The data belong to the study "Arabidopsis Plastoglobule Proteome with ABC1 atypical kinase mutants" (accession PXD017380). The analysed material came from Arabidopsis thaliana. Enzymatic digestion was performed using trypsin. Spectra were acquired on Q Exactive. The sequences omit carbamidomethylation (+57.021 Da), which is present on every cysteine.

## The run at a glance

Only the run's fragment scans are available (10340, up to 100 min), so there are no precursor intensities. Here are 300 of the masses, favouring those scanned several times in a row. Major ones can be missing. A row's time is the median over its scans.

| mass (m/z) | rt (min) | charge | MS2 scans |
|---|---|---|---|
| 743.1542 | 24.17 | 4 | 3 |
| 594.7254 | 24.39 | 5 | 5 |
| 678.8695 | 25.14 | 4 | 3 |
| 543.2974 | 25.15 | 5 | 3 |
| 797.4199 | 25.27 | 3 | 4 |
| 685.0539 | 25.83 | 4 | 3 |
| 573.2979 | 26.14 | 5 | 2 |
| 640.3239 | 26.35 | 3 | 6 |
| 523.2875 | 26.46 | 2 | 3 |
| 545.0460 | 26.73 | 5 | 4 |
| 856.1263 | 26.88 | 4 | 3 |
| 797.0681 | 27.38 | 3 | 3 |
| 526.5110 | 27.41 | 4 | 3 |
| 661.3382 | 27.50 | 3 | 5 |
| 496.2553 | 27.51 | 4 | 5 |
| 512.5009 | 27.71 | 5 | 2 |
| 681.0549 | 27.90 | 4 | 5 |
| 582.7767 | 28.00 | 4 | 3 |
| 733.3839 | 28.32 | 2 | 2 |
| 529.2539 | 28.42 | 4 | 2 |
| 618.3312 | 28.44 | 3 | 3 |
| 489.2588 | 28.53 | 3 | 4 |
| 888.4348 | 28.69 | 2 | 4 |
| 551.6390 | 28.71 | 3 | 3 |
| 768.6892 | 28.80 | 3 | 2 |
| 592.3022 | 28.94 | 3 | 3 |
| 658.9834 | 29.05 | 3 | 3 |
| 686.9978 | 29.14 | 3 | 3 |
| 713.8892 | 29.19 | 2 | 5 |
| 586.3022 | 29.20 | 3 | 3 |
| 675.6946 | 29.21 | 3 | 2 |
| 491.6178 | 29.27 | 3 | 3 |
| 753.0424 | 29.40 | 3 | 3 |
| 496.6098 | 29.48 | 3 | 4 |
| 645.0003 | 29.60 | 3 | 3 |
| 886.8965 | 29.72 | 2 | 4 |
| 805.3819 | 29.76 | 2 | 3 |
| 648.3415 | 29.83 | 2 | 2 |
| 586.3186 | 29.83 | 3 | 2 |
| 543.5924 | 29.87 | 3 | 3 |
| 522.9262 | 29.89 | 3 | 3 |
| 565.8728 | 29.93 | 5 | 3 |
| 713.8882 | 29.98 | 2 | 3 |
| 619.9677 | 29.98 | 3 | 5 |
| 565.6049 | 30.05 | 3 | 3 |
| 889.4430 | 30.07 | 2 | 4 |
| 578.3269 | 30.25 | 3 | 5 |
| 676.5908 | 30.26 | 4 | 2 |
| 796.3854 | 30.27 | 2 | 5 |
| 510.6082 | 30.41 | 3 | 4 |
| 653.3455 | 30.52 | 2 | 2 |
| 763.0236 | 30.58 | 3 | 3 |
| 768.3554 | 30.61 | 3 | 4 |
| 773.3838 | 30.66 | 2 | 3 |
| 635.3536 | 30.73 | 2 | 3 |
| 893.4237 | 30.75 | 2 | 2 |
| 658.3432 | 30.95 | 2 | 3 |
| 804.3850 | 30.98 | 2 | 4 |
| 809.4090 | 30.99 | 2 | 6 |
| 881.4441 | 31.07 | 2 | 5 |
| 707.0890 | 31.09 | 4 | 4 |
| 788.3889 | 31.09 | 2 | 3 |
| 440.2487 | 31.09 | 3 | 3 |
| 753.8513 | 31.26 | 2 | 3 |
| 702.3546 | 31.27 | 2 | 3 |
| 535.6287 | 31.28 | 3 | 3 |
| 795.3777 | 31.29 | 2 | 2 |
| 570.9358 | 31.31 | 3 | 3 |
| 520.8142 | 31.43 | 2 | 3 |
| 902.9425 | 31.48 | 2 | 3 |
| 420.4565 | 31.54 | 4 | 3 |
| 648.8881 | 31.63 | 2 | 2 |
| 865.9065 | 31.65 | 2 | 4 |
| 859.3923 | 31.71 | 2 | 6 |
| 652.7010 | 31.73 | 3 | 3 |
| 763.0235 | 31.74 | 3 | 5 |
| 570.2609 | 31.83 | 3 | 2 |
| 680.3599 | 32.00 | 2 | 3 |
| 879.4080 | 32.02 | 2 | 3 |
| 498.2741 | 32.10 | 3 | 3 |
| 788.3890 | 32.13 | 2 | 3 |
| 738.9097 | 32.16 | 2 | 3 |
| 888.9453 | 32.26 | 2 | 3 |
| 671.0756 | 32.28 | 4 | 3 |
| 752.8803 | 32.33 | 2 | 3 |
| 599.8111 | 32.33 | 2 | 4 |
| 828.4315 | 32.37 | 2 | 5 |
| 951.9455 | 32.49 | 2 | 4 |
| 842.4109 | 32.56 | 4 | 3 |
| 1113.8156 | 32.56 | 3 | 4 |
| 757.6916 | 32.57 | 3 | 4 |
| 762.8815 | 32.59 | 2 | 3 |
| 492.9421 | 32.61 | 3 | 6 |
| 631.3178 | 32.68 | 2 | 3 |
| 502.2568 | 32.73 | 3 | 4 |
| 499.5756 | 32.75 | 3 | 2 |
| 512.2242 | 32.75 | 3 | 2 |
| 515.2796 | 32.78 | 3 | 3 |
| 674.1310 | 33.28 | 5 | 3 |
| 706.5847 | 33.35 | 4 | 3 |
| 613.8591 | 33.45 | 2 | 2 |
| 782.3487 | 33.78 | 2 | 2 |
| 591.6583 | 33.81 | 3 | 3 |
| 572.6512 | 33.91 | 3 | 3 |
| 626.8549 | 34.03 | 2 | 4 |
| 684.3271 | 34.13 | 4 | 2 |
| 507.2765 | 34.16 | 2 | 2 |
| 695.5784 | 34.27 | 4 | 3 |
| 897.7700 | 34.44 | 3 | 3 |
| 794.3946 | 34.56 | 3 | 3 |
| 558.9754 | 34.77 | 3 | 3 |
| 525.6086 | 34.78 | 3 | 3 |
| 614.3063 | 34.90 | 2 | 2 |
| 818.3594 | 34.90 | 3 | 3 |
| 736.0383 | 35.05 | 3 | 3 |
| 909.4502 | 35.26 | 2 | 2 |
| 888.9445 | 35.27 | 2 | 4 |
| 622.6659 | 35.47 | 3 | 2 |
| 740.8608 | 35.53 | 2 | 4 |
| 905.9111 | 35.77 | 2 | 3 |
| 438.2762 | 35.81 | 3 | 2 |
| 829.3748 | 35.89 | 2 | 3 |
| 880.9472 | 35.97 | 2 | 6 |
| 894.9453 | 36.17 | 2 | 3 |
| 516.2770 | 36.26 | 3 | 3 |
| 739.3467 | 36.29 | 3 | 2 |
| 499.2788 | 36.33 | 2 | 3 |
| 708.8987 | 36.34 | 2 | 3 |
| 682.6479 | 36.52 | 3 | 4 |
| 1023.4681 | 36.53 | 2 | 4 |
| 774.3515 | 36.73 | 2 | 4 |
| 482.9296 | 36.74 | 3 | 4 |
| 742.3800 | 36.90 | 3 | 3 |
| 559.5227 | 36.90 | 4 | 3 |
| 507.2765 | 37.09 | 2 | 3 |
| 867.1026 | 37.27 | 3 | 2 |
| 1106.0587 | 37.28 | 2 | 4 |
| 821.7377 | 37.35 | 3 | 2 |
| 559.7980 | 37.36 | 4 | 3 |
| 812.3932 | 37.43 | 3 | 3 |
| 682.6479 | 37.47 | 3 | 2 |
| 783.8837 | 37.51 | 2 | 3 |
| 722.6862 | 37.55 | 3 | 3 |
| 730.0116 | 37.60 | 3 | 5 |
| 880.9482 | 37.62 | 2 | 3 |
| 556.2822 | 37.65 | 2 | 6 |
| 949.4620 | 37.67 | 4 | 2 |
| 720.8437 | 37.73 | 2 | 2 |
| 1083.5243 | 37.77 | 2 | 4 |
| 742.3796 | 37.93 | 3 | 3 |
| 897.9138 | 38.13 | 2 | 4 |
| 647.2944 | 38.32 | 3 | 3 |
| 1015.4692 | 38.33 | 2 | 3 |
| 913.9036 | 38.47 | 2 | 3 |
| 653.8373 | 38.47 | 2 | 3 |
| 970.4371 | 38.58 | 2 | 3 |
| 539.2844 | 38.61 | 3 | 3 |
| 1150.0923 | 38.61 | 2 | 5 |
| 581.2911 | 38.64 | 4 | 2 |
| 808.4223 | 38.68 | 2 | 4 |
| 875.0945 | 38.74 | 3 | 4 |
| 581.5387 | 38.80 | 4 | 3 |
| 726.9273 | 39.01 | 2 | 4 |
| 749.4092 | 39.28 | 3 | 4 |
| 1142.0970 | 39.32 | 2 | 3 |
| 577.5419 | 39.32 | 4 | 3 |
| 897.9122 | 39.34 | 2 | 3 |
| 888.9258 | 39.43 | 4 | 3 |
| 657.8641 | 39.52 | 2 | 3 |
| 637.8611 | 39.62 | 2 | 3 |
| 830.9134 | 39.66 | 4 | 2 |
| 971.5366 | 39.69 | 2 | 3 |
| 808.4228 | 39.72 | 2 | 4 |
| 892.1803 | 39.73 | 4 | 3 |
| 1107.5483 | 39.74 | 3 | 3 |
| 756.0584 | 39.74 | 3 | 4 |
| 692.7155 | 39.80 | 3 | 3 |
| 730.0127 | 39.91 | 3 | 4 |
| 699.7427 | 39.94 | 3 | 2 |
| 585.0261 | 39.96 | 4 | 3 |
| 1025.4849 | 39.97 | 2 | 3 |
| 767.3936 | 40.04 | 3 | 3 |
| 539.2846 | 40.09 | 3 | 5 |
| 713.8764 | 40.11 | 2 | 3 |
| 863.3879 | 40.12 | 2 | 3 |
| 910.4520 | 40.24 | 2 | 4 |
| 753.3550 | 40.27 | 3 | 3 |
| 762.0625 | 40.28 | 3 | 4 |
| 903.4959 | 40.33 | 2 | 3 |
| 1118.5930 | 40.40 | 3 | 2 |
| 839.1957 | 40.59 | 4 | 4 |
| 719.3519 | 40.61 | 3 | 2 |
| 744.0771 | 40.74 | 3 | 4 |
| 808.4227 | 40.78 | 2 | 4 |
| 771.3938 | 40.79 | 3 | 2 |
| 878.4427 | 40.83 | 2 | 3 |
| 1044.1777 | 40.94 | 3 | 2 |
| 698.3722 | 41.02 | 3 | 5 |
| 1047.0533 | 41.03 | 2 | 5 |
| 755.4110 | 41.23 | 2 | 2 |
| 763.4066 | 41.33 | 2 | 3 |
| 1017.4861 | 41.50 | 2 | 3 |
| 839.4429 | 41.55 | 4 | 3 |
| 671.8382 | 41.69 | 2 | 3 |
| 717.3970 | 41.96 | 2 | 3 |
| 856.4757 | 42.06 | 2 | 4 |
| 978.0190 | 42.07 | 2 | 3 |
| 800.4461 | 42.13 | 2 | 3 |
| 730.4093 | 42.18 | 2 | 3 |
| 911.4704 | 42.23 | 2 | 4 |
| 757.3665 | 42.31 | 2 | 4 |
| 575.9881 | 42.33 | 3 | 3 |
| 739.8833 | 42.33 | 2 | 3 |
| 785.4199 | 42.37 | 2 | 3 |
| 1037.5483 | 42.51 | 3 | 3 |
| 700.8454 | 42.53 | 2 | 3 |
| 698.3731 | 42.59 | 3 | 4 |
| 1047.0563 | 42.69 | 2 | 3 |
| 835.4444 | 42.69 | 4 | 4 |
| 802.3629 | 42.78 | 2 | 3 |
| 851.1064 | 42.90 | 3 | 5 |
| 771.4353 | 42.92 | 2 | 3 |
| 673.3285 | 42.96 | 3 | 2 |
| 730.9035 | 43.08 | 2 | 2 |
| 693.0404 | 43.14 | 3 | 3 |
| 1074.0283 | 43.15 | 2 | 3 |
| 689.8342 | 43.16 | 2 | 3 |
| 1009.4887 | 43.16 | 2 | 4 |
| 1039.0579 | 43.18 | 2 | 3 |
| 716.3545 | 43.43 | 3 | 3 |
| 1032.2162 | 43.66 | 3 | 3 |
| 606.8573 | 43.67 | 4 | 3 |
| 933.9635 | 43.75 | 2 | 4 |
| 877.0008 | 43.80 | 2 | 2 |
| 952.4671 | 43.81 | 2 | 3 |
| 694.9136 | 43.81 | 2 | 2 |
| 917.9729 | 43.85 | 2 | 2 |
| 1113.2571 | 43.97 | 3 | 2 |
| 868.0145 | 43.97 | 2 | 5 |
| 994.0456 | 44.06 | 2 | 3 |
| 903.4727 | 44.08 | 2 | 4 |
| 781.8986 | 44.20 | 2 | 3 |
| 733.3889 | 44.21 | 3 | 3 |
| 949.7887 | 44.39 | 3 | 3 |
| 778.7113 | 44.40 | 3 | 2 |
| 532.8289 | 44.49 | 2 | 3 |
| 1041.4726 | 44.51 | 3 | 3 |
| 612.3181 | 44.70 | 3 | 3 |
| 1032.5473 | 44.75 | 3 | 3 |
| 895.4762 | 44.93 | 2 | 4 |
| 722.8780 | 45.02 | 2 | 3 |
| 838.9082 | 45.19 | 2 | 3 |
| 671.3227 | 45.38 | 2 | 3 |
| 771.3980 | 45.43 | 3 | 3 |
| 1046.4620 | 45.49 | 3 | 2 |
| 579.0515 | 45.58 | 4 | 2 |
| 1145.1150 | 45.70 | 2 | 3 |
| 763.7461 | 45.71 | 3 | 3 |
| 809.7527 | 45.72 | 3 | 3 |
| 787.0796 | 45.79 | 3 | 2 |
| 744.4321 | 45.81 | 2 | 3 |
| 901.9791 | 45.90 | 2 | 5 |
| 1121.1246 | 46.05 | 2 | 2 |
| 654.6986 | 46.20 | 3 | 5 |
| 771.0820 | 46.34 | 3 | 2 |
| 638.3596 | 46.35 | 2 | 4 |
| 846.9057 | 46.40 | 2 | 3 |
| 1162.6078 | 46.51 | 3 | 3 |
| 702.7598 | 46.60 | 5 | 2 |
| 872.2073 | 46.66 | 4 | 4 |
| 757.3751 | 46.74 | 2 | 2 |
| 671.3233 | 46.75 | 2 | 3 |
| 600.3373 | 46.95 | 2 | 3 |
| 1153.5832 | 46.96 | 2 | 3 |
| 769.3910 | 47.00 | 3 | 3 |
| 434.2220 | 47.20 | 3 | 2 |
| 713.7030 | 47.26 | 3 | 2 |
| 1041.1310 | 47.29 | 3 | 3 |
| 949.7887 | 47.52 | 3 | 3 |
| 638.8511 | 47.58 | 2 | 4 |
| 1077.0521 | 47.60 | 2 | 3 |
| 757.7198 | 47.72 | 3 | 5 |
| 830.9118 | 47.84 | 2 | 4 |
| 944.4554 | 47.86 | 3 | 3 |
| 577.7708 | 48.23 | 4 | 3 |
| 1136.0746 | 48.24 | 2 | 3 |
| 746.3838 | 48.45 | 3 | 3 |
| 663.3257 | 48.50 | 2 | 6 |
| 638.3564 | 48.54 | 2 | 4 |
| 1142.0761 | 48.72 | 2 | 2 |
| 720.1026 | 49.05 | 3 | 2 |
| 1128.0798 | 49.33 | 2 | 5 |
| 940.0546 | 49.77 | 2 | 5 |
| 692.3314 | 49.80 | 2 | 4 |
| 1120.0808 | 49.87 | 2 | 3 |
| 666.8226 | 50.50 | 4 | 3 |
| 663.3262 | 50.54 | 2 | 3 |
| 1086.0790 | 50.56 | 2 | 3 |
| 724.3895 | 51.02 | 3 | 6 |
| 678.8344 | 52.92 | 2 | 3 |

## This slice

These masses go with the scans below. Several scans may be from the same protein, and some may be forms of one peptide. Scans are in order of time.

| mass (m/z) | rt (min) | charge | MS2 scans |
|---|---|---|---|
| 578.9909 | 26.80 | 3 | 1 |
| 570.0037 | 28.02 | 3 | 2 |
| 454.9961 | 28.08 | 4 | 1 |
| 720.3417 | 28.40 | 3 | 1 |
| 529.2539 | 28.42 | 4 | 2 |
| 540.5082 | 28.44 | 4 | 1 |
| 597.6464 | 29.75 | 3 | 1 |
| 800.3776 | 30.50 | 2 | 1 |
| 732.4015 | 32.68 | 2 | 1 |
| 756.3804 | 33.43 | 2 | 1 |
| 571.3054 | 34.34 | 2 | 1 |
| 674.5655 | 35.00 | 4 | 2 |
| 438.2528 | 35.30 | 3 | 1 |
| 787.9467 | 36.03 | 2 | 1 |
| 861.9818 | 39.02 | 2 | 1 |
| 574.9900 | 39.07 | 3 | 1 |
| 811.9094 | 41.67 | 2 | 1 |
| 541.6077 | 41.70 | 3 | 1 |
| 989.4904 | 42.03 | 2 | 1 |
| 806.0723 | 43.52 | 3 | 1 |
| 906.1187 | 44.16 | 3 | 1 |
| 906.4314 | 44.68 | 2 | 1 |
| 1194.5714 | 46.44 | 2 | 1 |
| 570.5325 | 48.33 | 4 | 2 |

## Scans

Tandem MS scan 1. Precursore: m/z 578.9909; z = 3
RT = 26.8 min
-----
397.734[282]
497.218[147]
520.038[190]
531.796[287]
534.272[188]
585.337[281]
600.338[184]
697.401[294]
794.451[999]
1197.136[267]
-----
Ions assigned:
y5 600.338
y6 697.401
y7 794.451
y7++ 397.734
b5 585.337
Potential peptides: {"KQQSLPSTAPPPQSLR": 0.90}

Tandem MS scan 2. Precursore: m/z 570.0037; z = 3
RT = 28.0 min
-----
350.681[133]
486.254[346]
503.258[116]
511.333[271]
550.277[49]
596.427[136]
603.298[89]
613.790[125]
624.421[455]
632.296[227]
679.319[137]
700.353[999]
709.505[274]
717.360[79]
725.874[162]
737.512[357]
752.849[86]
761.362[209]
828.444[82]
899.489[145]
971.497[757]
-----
Ions assigned:
y4 503.258
y5 632.296
y8 971.497
y8++ 486.254
b5 511.333
b6 624.421
b7 737.512
a6 596.427
Potential peptides: {"RLGAIIIPNKEEAQR": 0.90}

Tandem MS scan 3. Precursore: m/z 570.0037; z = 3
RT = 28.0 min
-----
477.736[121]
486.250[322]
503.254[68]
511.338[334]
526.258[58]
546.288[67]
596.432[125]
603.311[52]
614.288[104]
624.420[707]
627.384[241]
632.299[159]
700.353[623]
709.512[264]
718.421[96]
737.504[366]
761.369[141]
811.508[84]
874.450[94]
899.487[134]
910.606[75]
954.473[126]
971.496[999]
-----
Same precursor as scan 2 and at about the same time. Recurring here: scan 2's b5, b6, b7, y4, y5, y8 and y8++.
Ions assigned:
y4 503.254
y5 632.299
y7 874.450
y8 971.496
y8++ 486.250
b5 511.338
b6 624.420
b7 737.504
y5-H2O 614.288
y8-NH3 954.473
y8-NH3++ 477.736
a7 709.512
Potential peptides: {"RLGAIIIPNKEEAQR": 0.90}

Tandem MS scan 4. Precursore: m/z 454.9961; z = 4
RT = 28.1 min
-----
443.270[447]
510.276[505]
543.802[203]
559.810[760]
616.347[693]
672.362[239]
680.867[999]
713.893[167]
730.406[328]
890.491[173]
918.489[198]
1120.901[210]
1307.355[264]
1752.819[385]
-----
Ions assigned:
y4 443.270
y8 890.491
y9++ 510.276
y10++ 559.810
y11++ 616.347
y12++ 680.867
y13++ 730.406
y12-NH3++ 672.362
Potential peptides: {"IDEVELVEGRPHPAQK": 0.90}

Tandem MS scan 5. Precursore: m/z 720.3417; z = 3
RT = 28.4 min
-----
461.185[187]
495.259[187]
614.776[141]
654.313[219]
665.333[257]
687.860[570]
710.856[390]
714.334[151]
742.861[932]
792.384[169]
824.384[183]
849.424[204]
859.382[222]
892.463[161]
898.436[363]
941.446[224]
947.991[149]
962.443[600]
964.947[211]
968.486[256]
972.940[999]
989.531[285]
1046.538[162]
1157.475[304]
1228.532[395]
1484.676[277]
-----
Ions assigned:
y8 962.443
y14 1484.676
y14++ 742.861
y15++ 792.384
y18++ 972.940
y14-CH4SO++ 710.856
precursor-H2O+++ 714.334
int SCNV 461.185
Potential peptides: {"TLSCNVLGSAGHPM(ox)HGTEFK": 0.60, "something else": 0.40}

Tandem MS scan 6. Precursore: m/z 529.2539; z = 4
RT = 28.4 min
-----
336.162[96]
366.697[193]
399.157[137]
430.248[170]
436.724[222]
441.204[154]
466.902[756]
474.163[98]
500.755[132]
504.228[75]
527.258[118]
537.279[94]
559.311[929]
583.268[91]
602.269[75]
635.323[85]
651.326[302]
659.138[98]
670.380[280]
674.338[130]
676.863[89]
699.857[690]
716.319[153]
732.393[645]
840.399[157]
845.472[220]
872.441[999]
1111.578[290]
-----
Ions assigned:
y5 559.311
y6 674.338
y8 872.441
y8++ 436.724
y11++ 651.326
y12++ 699.857
y12+++ 466.902
b4 474.163
b5 602.269
int NM(ox)KN 504.228
Potential peptides: {"DPNM(ox)KNPWDKPTDPDSIK": 0.90}

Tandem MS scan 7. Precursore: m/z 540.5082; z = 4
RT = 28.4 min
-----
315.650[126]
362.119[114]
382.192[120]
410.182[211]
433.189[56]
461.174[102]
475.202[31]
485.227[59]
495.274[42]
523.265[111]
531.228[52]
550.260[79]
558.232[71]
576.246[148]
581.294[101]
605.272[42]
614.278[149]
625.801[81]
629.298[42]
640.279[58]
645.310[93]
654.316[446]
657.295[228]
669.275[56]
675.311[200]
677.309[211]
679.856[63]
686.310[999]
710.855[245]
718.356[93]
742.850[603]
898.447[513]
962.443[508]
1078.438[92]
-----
Ions assigned:
y5 581.294
y6 718.356
y7++ 433.189
y8 962.443
y9++ 550.260
y11++ 614.278
y13++ 686.310
y14++ 742.850
b5 576.246
b6 675.311
y8-CH4SO 898.447
y11-H2O++ 605.272
y13-H2O++ 677.309
y14-CH4SO++ 710.855
b5-H2O 558.232
b6-H2O 657.295
Potential peptides: {"TLSCNVLGSAGHPM(ox)HGTEFK": 0.90}

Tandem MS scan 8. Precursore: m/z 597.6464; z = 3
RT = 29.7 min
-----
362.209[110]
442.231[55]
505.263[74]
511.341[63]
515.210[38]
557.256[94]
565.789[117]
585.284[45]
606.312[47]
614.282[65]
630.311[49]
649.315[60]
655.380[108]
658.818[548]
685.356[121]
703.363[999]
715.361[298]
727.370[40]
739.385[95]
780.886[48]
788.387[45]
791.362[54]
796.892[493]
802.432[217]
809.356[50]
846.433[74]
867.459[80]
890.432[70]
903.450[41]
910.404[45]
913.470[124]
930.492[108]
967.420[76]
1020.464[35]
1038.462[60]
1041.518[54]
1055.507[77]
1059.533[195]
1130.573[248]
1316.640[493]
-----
Ions assigned:
y4 505.263
y5 606.312
y6 703.363
y7 802.432
y8 930.492
y9 1059.533
y10 1130.573
y10++ 565.789
y11++ 630.311
y12 1316.640
y12++ 658.818
y13++ 715.361
y14++ 796.892
y15++ 846.433
b3 362.209
y6-H2O 685.356
y8-NH3 913.470
y9-H2O 1041.518
y14-NH3++ 788.387
int PTKD 442.231
int PTKDD 557.256
Potential peptides: {"VVYLGEAEQVPTKDDK": 0.99}

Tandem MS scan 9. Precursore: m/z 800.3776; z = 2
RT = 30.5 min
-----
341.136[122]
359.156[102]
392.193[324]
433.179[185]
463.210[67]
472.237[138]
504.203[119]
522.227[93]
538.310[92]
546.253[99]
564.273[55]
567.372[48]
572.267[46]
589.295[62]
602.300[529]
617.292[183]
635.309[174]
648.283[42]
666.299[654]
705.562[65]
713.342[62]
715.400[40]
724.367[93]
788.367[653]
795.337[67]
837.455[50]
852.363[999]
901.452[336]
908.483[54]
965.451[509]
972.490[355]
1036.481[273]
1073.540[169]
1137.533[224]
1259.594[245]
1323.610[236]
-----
Ions assigned:
y6 666.299
y7 795.337
y8 852.363
y9 965.451
y10 1036.481
y11 1137.533
y13 1323.610
b5 564.273
b6 635.309
y6-CH4SO 602.300
y8-CH4SO 788.367
y9-CH4SO 901.452
y10-CH4SO 972.490
y11-CH4SO 1073.540
y13-CH4SO 1259.594
b5-H2O 546.253
b6-H2O 617.292
int DATA 359.156
Potential peptides: {"IYDATAIGEPM(ox)AM(ox)GK": 0.99}

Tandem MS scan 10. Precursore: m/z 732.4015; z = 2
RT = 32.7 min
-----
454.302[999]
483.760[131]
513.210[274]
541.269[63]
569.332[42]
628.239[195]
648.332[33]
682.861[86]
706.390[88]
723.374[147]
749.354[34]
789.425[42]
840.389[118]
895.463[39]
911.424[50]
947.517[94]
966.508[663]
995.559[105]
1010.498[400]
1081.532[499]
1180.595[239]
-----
Ions assigned:
y4 454.302
y5 569.332
y6 706.390
y8 966.508
y8++ 483.760
y9 1081.532
y9++ 541.269
y10 1180.595
y12++ 682.861
b8 895.463
b9 1010.498
int DPYH 513.210
Potential peptides: {"VALVDPYHDPPLK": 0.99}

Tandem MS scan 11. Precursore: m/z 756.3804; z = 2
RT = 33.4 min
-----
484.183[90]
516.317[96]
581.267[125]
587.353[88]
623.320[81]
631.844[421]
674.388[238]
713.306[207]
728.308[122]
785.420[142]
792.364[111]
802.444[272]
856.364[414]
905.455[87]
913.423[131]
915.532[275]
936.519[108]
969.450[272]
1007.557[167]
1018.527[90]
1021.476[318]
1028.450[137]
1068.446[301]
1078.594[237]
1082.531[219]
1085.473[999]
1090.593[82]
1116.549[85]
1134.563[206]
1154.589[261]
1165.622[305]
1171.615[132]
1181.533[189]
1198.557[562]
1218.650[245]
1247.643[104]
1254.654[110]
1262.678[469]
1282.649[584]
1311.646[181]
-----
Ions assigned:
y6 713.306
y8 913.423
y9 1028.450
y10 1085.473
y11 1198.557
y12 1311.646
b9 936.519
b10 1007.557
b11 1154.589
b12 1282.649
y10-CH4SO 1021.476
y10-NH3 1068.446
y11-CH4SO 1134.563
y11-NH3 1181.533
y12-CH4SO 1247.643
b11-CH4SO 1090.593
b12-CH4SO 1218.650
a12 1254.654
Potential peptides: {"VTLLGDSIHAM(ox)QPN": 0.99}

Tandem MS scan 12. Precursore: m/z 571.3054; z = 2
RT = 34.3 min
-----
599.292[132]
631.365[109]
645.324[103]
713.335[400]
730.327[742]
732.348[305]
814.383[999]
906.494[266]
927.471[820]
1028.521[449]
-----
Ions assigned:
y4 599.292
y5 713.335
y6 814.383
y7 927.471
y8 1028.521
Potential peptides: {"ITITNFNYR": 0.99}

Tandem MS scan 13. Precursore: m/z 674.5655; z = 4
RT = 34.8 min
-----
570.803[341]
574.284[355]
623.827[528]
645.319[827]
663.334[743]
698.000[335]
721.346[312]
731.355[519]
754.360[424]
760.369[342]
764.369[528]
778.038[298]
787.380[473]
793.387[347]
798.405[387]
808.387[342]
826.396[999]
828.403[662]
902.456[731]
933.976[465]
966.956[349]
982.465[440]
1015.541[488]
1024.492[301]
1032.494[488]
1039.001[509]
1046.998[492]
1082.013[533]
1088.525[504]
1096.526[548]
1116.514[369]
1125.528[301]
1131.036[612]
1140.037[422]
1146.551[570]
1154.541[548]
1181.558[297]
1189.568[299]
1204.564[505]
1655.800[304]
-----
Ions assigned: nothing assigned
Potential peptides: none found

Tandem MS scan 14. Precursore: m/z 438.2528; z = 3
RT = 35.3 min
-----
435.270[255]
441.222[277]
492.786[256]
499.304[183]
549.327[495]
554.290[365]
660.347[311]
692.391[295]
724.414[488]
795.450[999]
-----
Ions assigned:
y3 441.222
y6 724.414
y7 795.450
Potential peptides: {"YQIIAGLIEHR": 0.90}

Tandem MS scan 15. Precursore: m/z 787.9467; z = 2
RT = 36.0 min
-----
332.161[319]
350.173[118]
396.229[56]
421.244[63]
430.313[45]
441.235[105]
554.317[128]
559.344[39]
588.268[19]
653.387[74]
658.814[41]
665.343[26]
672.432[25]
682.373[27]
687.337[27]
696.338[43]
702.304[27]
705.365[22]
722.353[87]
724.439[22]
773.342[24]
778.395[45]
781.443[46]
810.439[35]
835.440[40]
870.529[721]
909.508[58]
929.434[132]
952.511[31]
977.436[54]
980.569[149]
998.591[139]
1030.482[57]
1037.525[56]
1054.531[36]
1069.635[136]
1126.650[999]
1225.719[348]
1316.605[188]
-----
Ions assigned:
y5 559.344
y6 672.432
y8 870.529
y9 998.591
y10 1069.635
y11 1126.650
y12 1225.719
b3 350.173
b7 705.365
y9-H2O 980.569
b3-H2O 332.161
b7-H2O 687.337
int PTIE 441.235
int PTIEI 554.317
int PTIEIV 653.387
Potential peptides: {"YSVVGAQPTIEIVAK": 0.99}

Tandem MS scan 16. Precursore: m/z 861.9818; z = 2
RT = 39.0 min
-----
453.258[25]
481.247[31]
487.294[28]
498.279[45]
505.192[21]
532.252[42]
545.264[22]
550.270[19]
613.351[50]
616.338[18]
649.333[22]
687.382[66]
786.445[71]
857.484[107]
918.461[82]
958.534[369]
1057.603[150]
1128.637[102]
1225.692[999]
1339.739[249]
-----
Ions assigned:
y4 487.294
y5 616.338
y6 687.382
y7 786.445
y8 857.484
y9 958.534
y10 1057.603
y11 1128.637
y12 1225.692
y12++ 613.351
y13 1339.739
b5-NH3 481.247
b7-NH3 649.333
Potential peptides: {"VVGQNPAVTAVAEAIQR": 0.99}

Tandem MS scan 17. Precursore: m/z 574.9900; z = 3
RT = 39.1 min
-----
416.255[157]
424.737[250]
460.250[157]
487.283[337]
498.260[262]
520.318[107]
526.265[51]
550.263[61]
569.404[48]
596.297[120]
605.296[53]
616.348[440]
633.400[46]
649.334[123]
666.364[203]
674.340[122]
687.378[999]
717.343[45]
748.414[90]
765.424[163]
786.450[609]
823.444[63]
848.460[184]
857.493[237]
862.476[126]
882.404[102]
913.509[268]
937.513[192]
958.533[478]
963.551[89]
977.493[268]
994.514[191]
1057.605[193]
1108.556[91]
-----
Same neutral mass as scan 16, at another charge and at about the same time. Shared peaks include scan 16's y5, y6, y7, y8, y9 and y10.
Ions assigned:
y3 416.255
y5 616.348
y6 687.378
y7 786.450
y8 857.493
y9 958.533
y10 1057.605
b5 498.260
b7 666.364
b8 765.424
b10 937.513
b7-NH3 649.334
b9-H2O 848.460
Potential peptides: {"VVGQNPAVTAVAEAIQR": 0.99}
Further peaks fit a co-eluting peptide: IITHPNFNGNTLDNDIM(ox)LIK [z=4] - y4 520.318, y5 633.400, b7 823.444, y7 862.476, y8 977.493, b9 994.514, b10 1108.556

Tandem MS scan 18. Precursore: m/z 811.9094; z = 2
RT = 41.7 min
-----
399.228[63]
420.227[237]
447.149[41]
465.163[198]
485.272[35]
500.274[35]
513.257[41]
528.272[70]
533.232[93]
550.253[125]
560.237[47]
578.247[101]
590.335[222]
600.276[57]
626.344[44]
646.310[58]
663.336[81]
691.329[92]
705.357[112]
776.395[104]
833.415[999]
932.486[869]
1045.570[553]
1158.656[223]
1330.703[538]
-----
Ions assigned:
y3 420.227
y5 590.335
y6 705.357
y7 776.395
y8 833.415
y9 932.486
y10 1045.570
y11 1158.656
y13 1330.703
b4 465.163
b5 578.247
b6 691.329
b4-H2O 447.149
b5-H2O 560.237
a5 550.253
a6 663.336
int GDLL 399.228
Potential peptides: {"YEGDLLVGADGIWSK": 0.99}

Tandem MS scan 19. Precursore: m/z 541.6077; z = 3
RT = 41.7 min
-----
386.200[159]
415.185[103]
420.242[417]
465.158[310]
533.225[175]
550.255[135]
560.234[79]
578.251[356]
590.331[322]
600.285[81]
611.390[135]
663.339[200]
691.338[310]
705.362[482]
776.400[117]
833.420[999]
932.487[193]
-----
Same neutral mass as scan 18, at another charge and at about the same time. The peaks in common include scan 18's b4, b5, b6, y5, y6, y7, y8 and y9.
Ions assigned:
y5 590.331
y6 705.362
y7 776.400
y8 833.420
y9 932.487
b4 465.158
b5 578.251
b6 691.338
b5-H2O 560.234
a5 550.255
a6 663.339
int EGDL 415.185
Potential peptides: {"YEGDLLVGADGIWSK": 0.99}

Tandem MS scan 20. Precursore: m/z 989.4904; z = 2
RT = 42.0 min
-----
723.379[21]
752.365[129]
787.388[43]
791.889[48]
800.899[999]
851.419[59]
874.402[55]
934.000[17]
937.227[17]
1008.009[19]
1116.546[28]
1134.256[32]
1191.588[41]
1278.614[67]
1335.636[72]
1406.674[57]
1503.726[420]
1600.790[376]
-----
Ions assigned:
y8 874.402
y12 1278.614
y13 1335.636
y14 1406.674
y15 1503.726
y15++ 752.365
y16 1600.790
y16++ 800.899
y17++ 851.419
b8 787.388
b12 1191.588
y10-H2O 1116.546
y16-H2O++ 791.889
Potential peptides: {"LYTPPAGSGFISGFSSFSR": 0.99}

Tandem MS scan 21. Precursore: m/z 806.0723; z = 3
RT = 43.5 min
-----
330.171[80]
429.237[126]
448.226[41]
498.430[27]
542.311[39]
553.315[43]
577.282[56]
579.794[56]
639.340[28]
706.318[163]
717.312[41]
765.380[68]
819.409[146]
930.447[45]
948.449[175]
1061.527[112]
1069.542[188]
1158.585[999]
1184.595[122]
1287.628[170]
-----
Ions assigned:
y4 448.226
y5 577.282
y6 706.318
y7 819.409
y8 948.449
y9 1061.527
y10 1158.585
y10++ 579.794
y11 1287.628
b3 330.171
b4 429.237
b5 542.311
y8-H2O 930.447
Potential peptides: {"DTIVLSTGENVEPLEIEEAAMR": 0.99}

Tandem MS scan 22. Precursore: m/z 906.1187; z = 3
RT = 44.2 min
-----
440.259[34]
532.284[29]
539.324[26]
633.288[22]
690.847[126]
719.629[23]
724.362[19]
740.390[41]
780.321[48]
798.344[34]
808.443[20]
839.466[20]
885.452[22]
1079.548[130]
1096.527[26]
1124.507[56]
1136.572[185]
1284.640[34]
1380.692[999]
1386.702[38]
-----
Ions assigned:
y5 532.284
y7 808.443
y10 1079.548
y11 1136.572
y13 1380.692
y13++ 690.847
y14++ 740.390
b7 798.344
b10 1124.507
b7-H2O 780.321
Potential peptides: {"STFDM(ox)SLPTQIVPFGPSSYLSAQAR": 0.90}

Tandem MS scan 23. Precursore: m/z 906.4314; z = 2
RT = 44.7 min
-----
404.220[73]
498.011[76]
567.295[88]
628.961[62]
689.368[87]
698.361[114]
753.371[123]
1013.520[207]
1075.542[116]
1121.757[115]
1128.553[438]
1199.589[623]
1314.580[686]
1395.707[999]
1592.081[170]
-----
Ions assigned:
y4 404.220
y5 567.295
y6 753.371
y8 1013.520
y9 1128.553
y10 1199.589
y12 1395.707
y12++ 698.361
Potential peptides: {"EGETPVADFLWYSAAR": 0.90}

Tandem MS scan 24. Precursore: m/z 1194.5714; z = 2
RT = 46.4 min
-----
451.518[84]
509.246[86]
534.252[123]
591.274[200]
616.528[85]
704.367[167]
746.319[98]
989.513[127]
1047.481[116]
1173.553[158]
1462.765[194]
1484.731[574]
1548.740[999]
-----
Ions assigned:
y5 534.252
y6 591.274
y7 704.367
y9 989.513
y14 1548.740
y19++ 1047.481
b4 509.246
int PSM(ox)LDW 746.319
Potential peptides: {"FFVDIAM(ox)PSM(ox)LDWVLGGNSEK": 0.90}

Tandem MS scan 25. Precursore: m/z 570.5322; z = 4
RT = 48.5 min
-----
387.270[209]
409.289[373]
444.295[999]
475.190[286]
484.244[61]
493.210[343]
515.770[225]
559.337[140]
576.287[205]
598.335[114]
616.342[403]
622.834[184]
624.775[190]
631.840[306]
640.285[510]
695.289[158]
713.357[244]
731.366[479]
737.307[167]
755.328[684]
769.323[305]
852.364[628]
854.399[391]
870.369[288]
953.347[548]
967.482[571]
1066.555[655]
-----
Ions assigned: nothing assigned
Potential peptides: not identified

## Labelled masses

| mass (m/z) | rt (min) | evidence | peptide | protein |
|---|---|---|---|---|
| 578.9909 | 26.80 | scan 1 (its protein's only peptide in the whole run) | KQQSLPSTAPPPQSLR | hypothetical protein (A0A178WN24) (rests on one peptide) |
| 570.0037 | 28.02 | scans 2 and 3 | RLGAIIIPNKEEAQR | AAE15 |
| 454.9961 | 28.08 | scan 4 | IDEVELVEGRPHPAQK | 16S rRNA processing protein RimM family (A0A5S9YCN4) |
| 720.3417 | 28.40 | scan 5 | TLSCNVLGSAGHPM(ox)HGTEFK (uncertain) | AAE15, if the peptide is right |
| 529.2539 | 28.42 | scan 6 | DPNM(ox)KNPWDKPTDPDSIK | ndhL |
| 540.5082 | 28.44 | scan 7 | TLSCNVLGSAGHPM(ox)HGTEFK | AAE15 |
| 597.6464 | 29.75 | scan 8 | VVYLGEAEQVPTKDDK | RER6 |
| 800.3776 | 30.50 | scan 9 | IYDATAIGEPM(ox)AM(ox)GK | RER6 |
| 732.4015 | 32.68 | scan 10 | VALVDPYHDPPLK | AAE15 |
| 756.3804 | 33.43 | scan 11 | VTLLGDSIHAM(ox)QPN | ZEP |
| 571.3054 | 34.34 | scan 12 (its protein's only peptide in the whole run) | ITITNFNYR | COB (rests on one peptide) |
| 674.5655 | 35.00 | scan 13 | unknown | - |
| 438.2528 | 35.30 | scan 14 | YQIIAGLIEHR | RER6 (or a close relative) |
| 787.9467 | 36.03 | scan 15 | YSVVGAQPTIEIVAK | ASA2 |
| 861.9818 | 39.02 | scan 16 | VVGQNPAVTAVAEAIQR | CLPB3 |
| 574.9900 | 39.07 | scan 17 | VVGQNPAVTAVAEAIQR | CLPB3 |
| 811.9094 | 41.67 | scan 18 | YEGDLLVGADGIWSK | ZEP |
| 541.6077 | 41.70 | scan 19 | YEGDLLVGADGIWSK | ZEP |
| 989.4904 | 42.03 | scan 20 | LYTPPAGSGFISGFSSFSR | RER6 |
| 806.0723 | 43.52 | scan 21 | DTIVLSTGENVEPLEIEEAAMR | AAE15 (or a close relative) |
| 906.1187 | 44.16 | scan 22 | STFDM(ox)SLPTQIVPFGPSSYLSAQAR | RER6 |
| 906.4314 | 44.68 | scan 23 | EGETPVADFLWYSAAR | RER6 |
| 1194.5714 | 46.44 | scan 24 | FFVDIAM(ox)PSM(ox)LDWVLGGNSEK | ZEP |
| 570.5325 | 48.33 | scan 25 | unknown | - |

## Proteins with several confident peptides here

- Scans 2, 3, 7, 10 and 21: 4 peptides of Long-chain-fatty-acid--[acyl-carrier-protein] ligase AEE15, chloroplastic (AAE15, Q8W471). These scans cover residues 114-126, 509-528, 606-627 and 643-657 of its 727 residues. 1 of the peptides could also come from a close relative. Scan 5 may belong here too.
- Scans 8, 9, 14, 20, 22 and 23: 6 peptides of Protein RETICULATA-RELATED 6, chloroplastic (RER6, Q8RWG3). These scans cover residues 133-147, 161-176, 282-300, 302-326, 396-411 and 657-667 of its 745 residues. 1 of the peptides could also come from a close relative.
- Scans 11, 18, 19 and 24: 3 peptides of Zeaxanthin epoxidase, chloroplastic (ZEP, Q9FGC7). These scans cover residues 234-248, 368-381 and 477-497 of its 667 residues.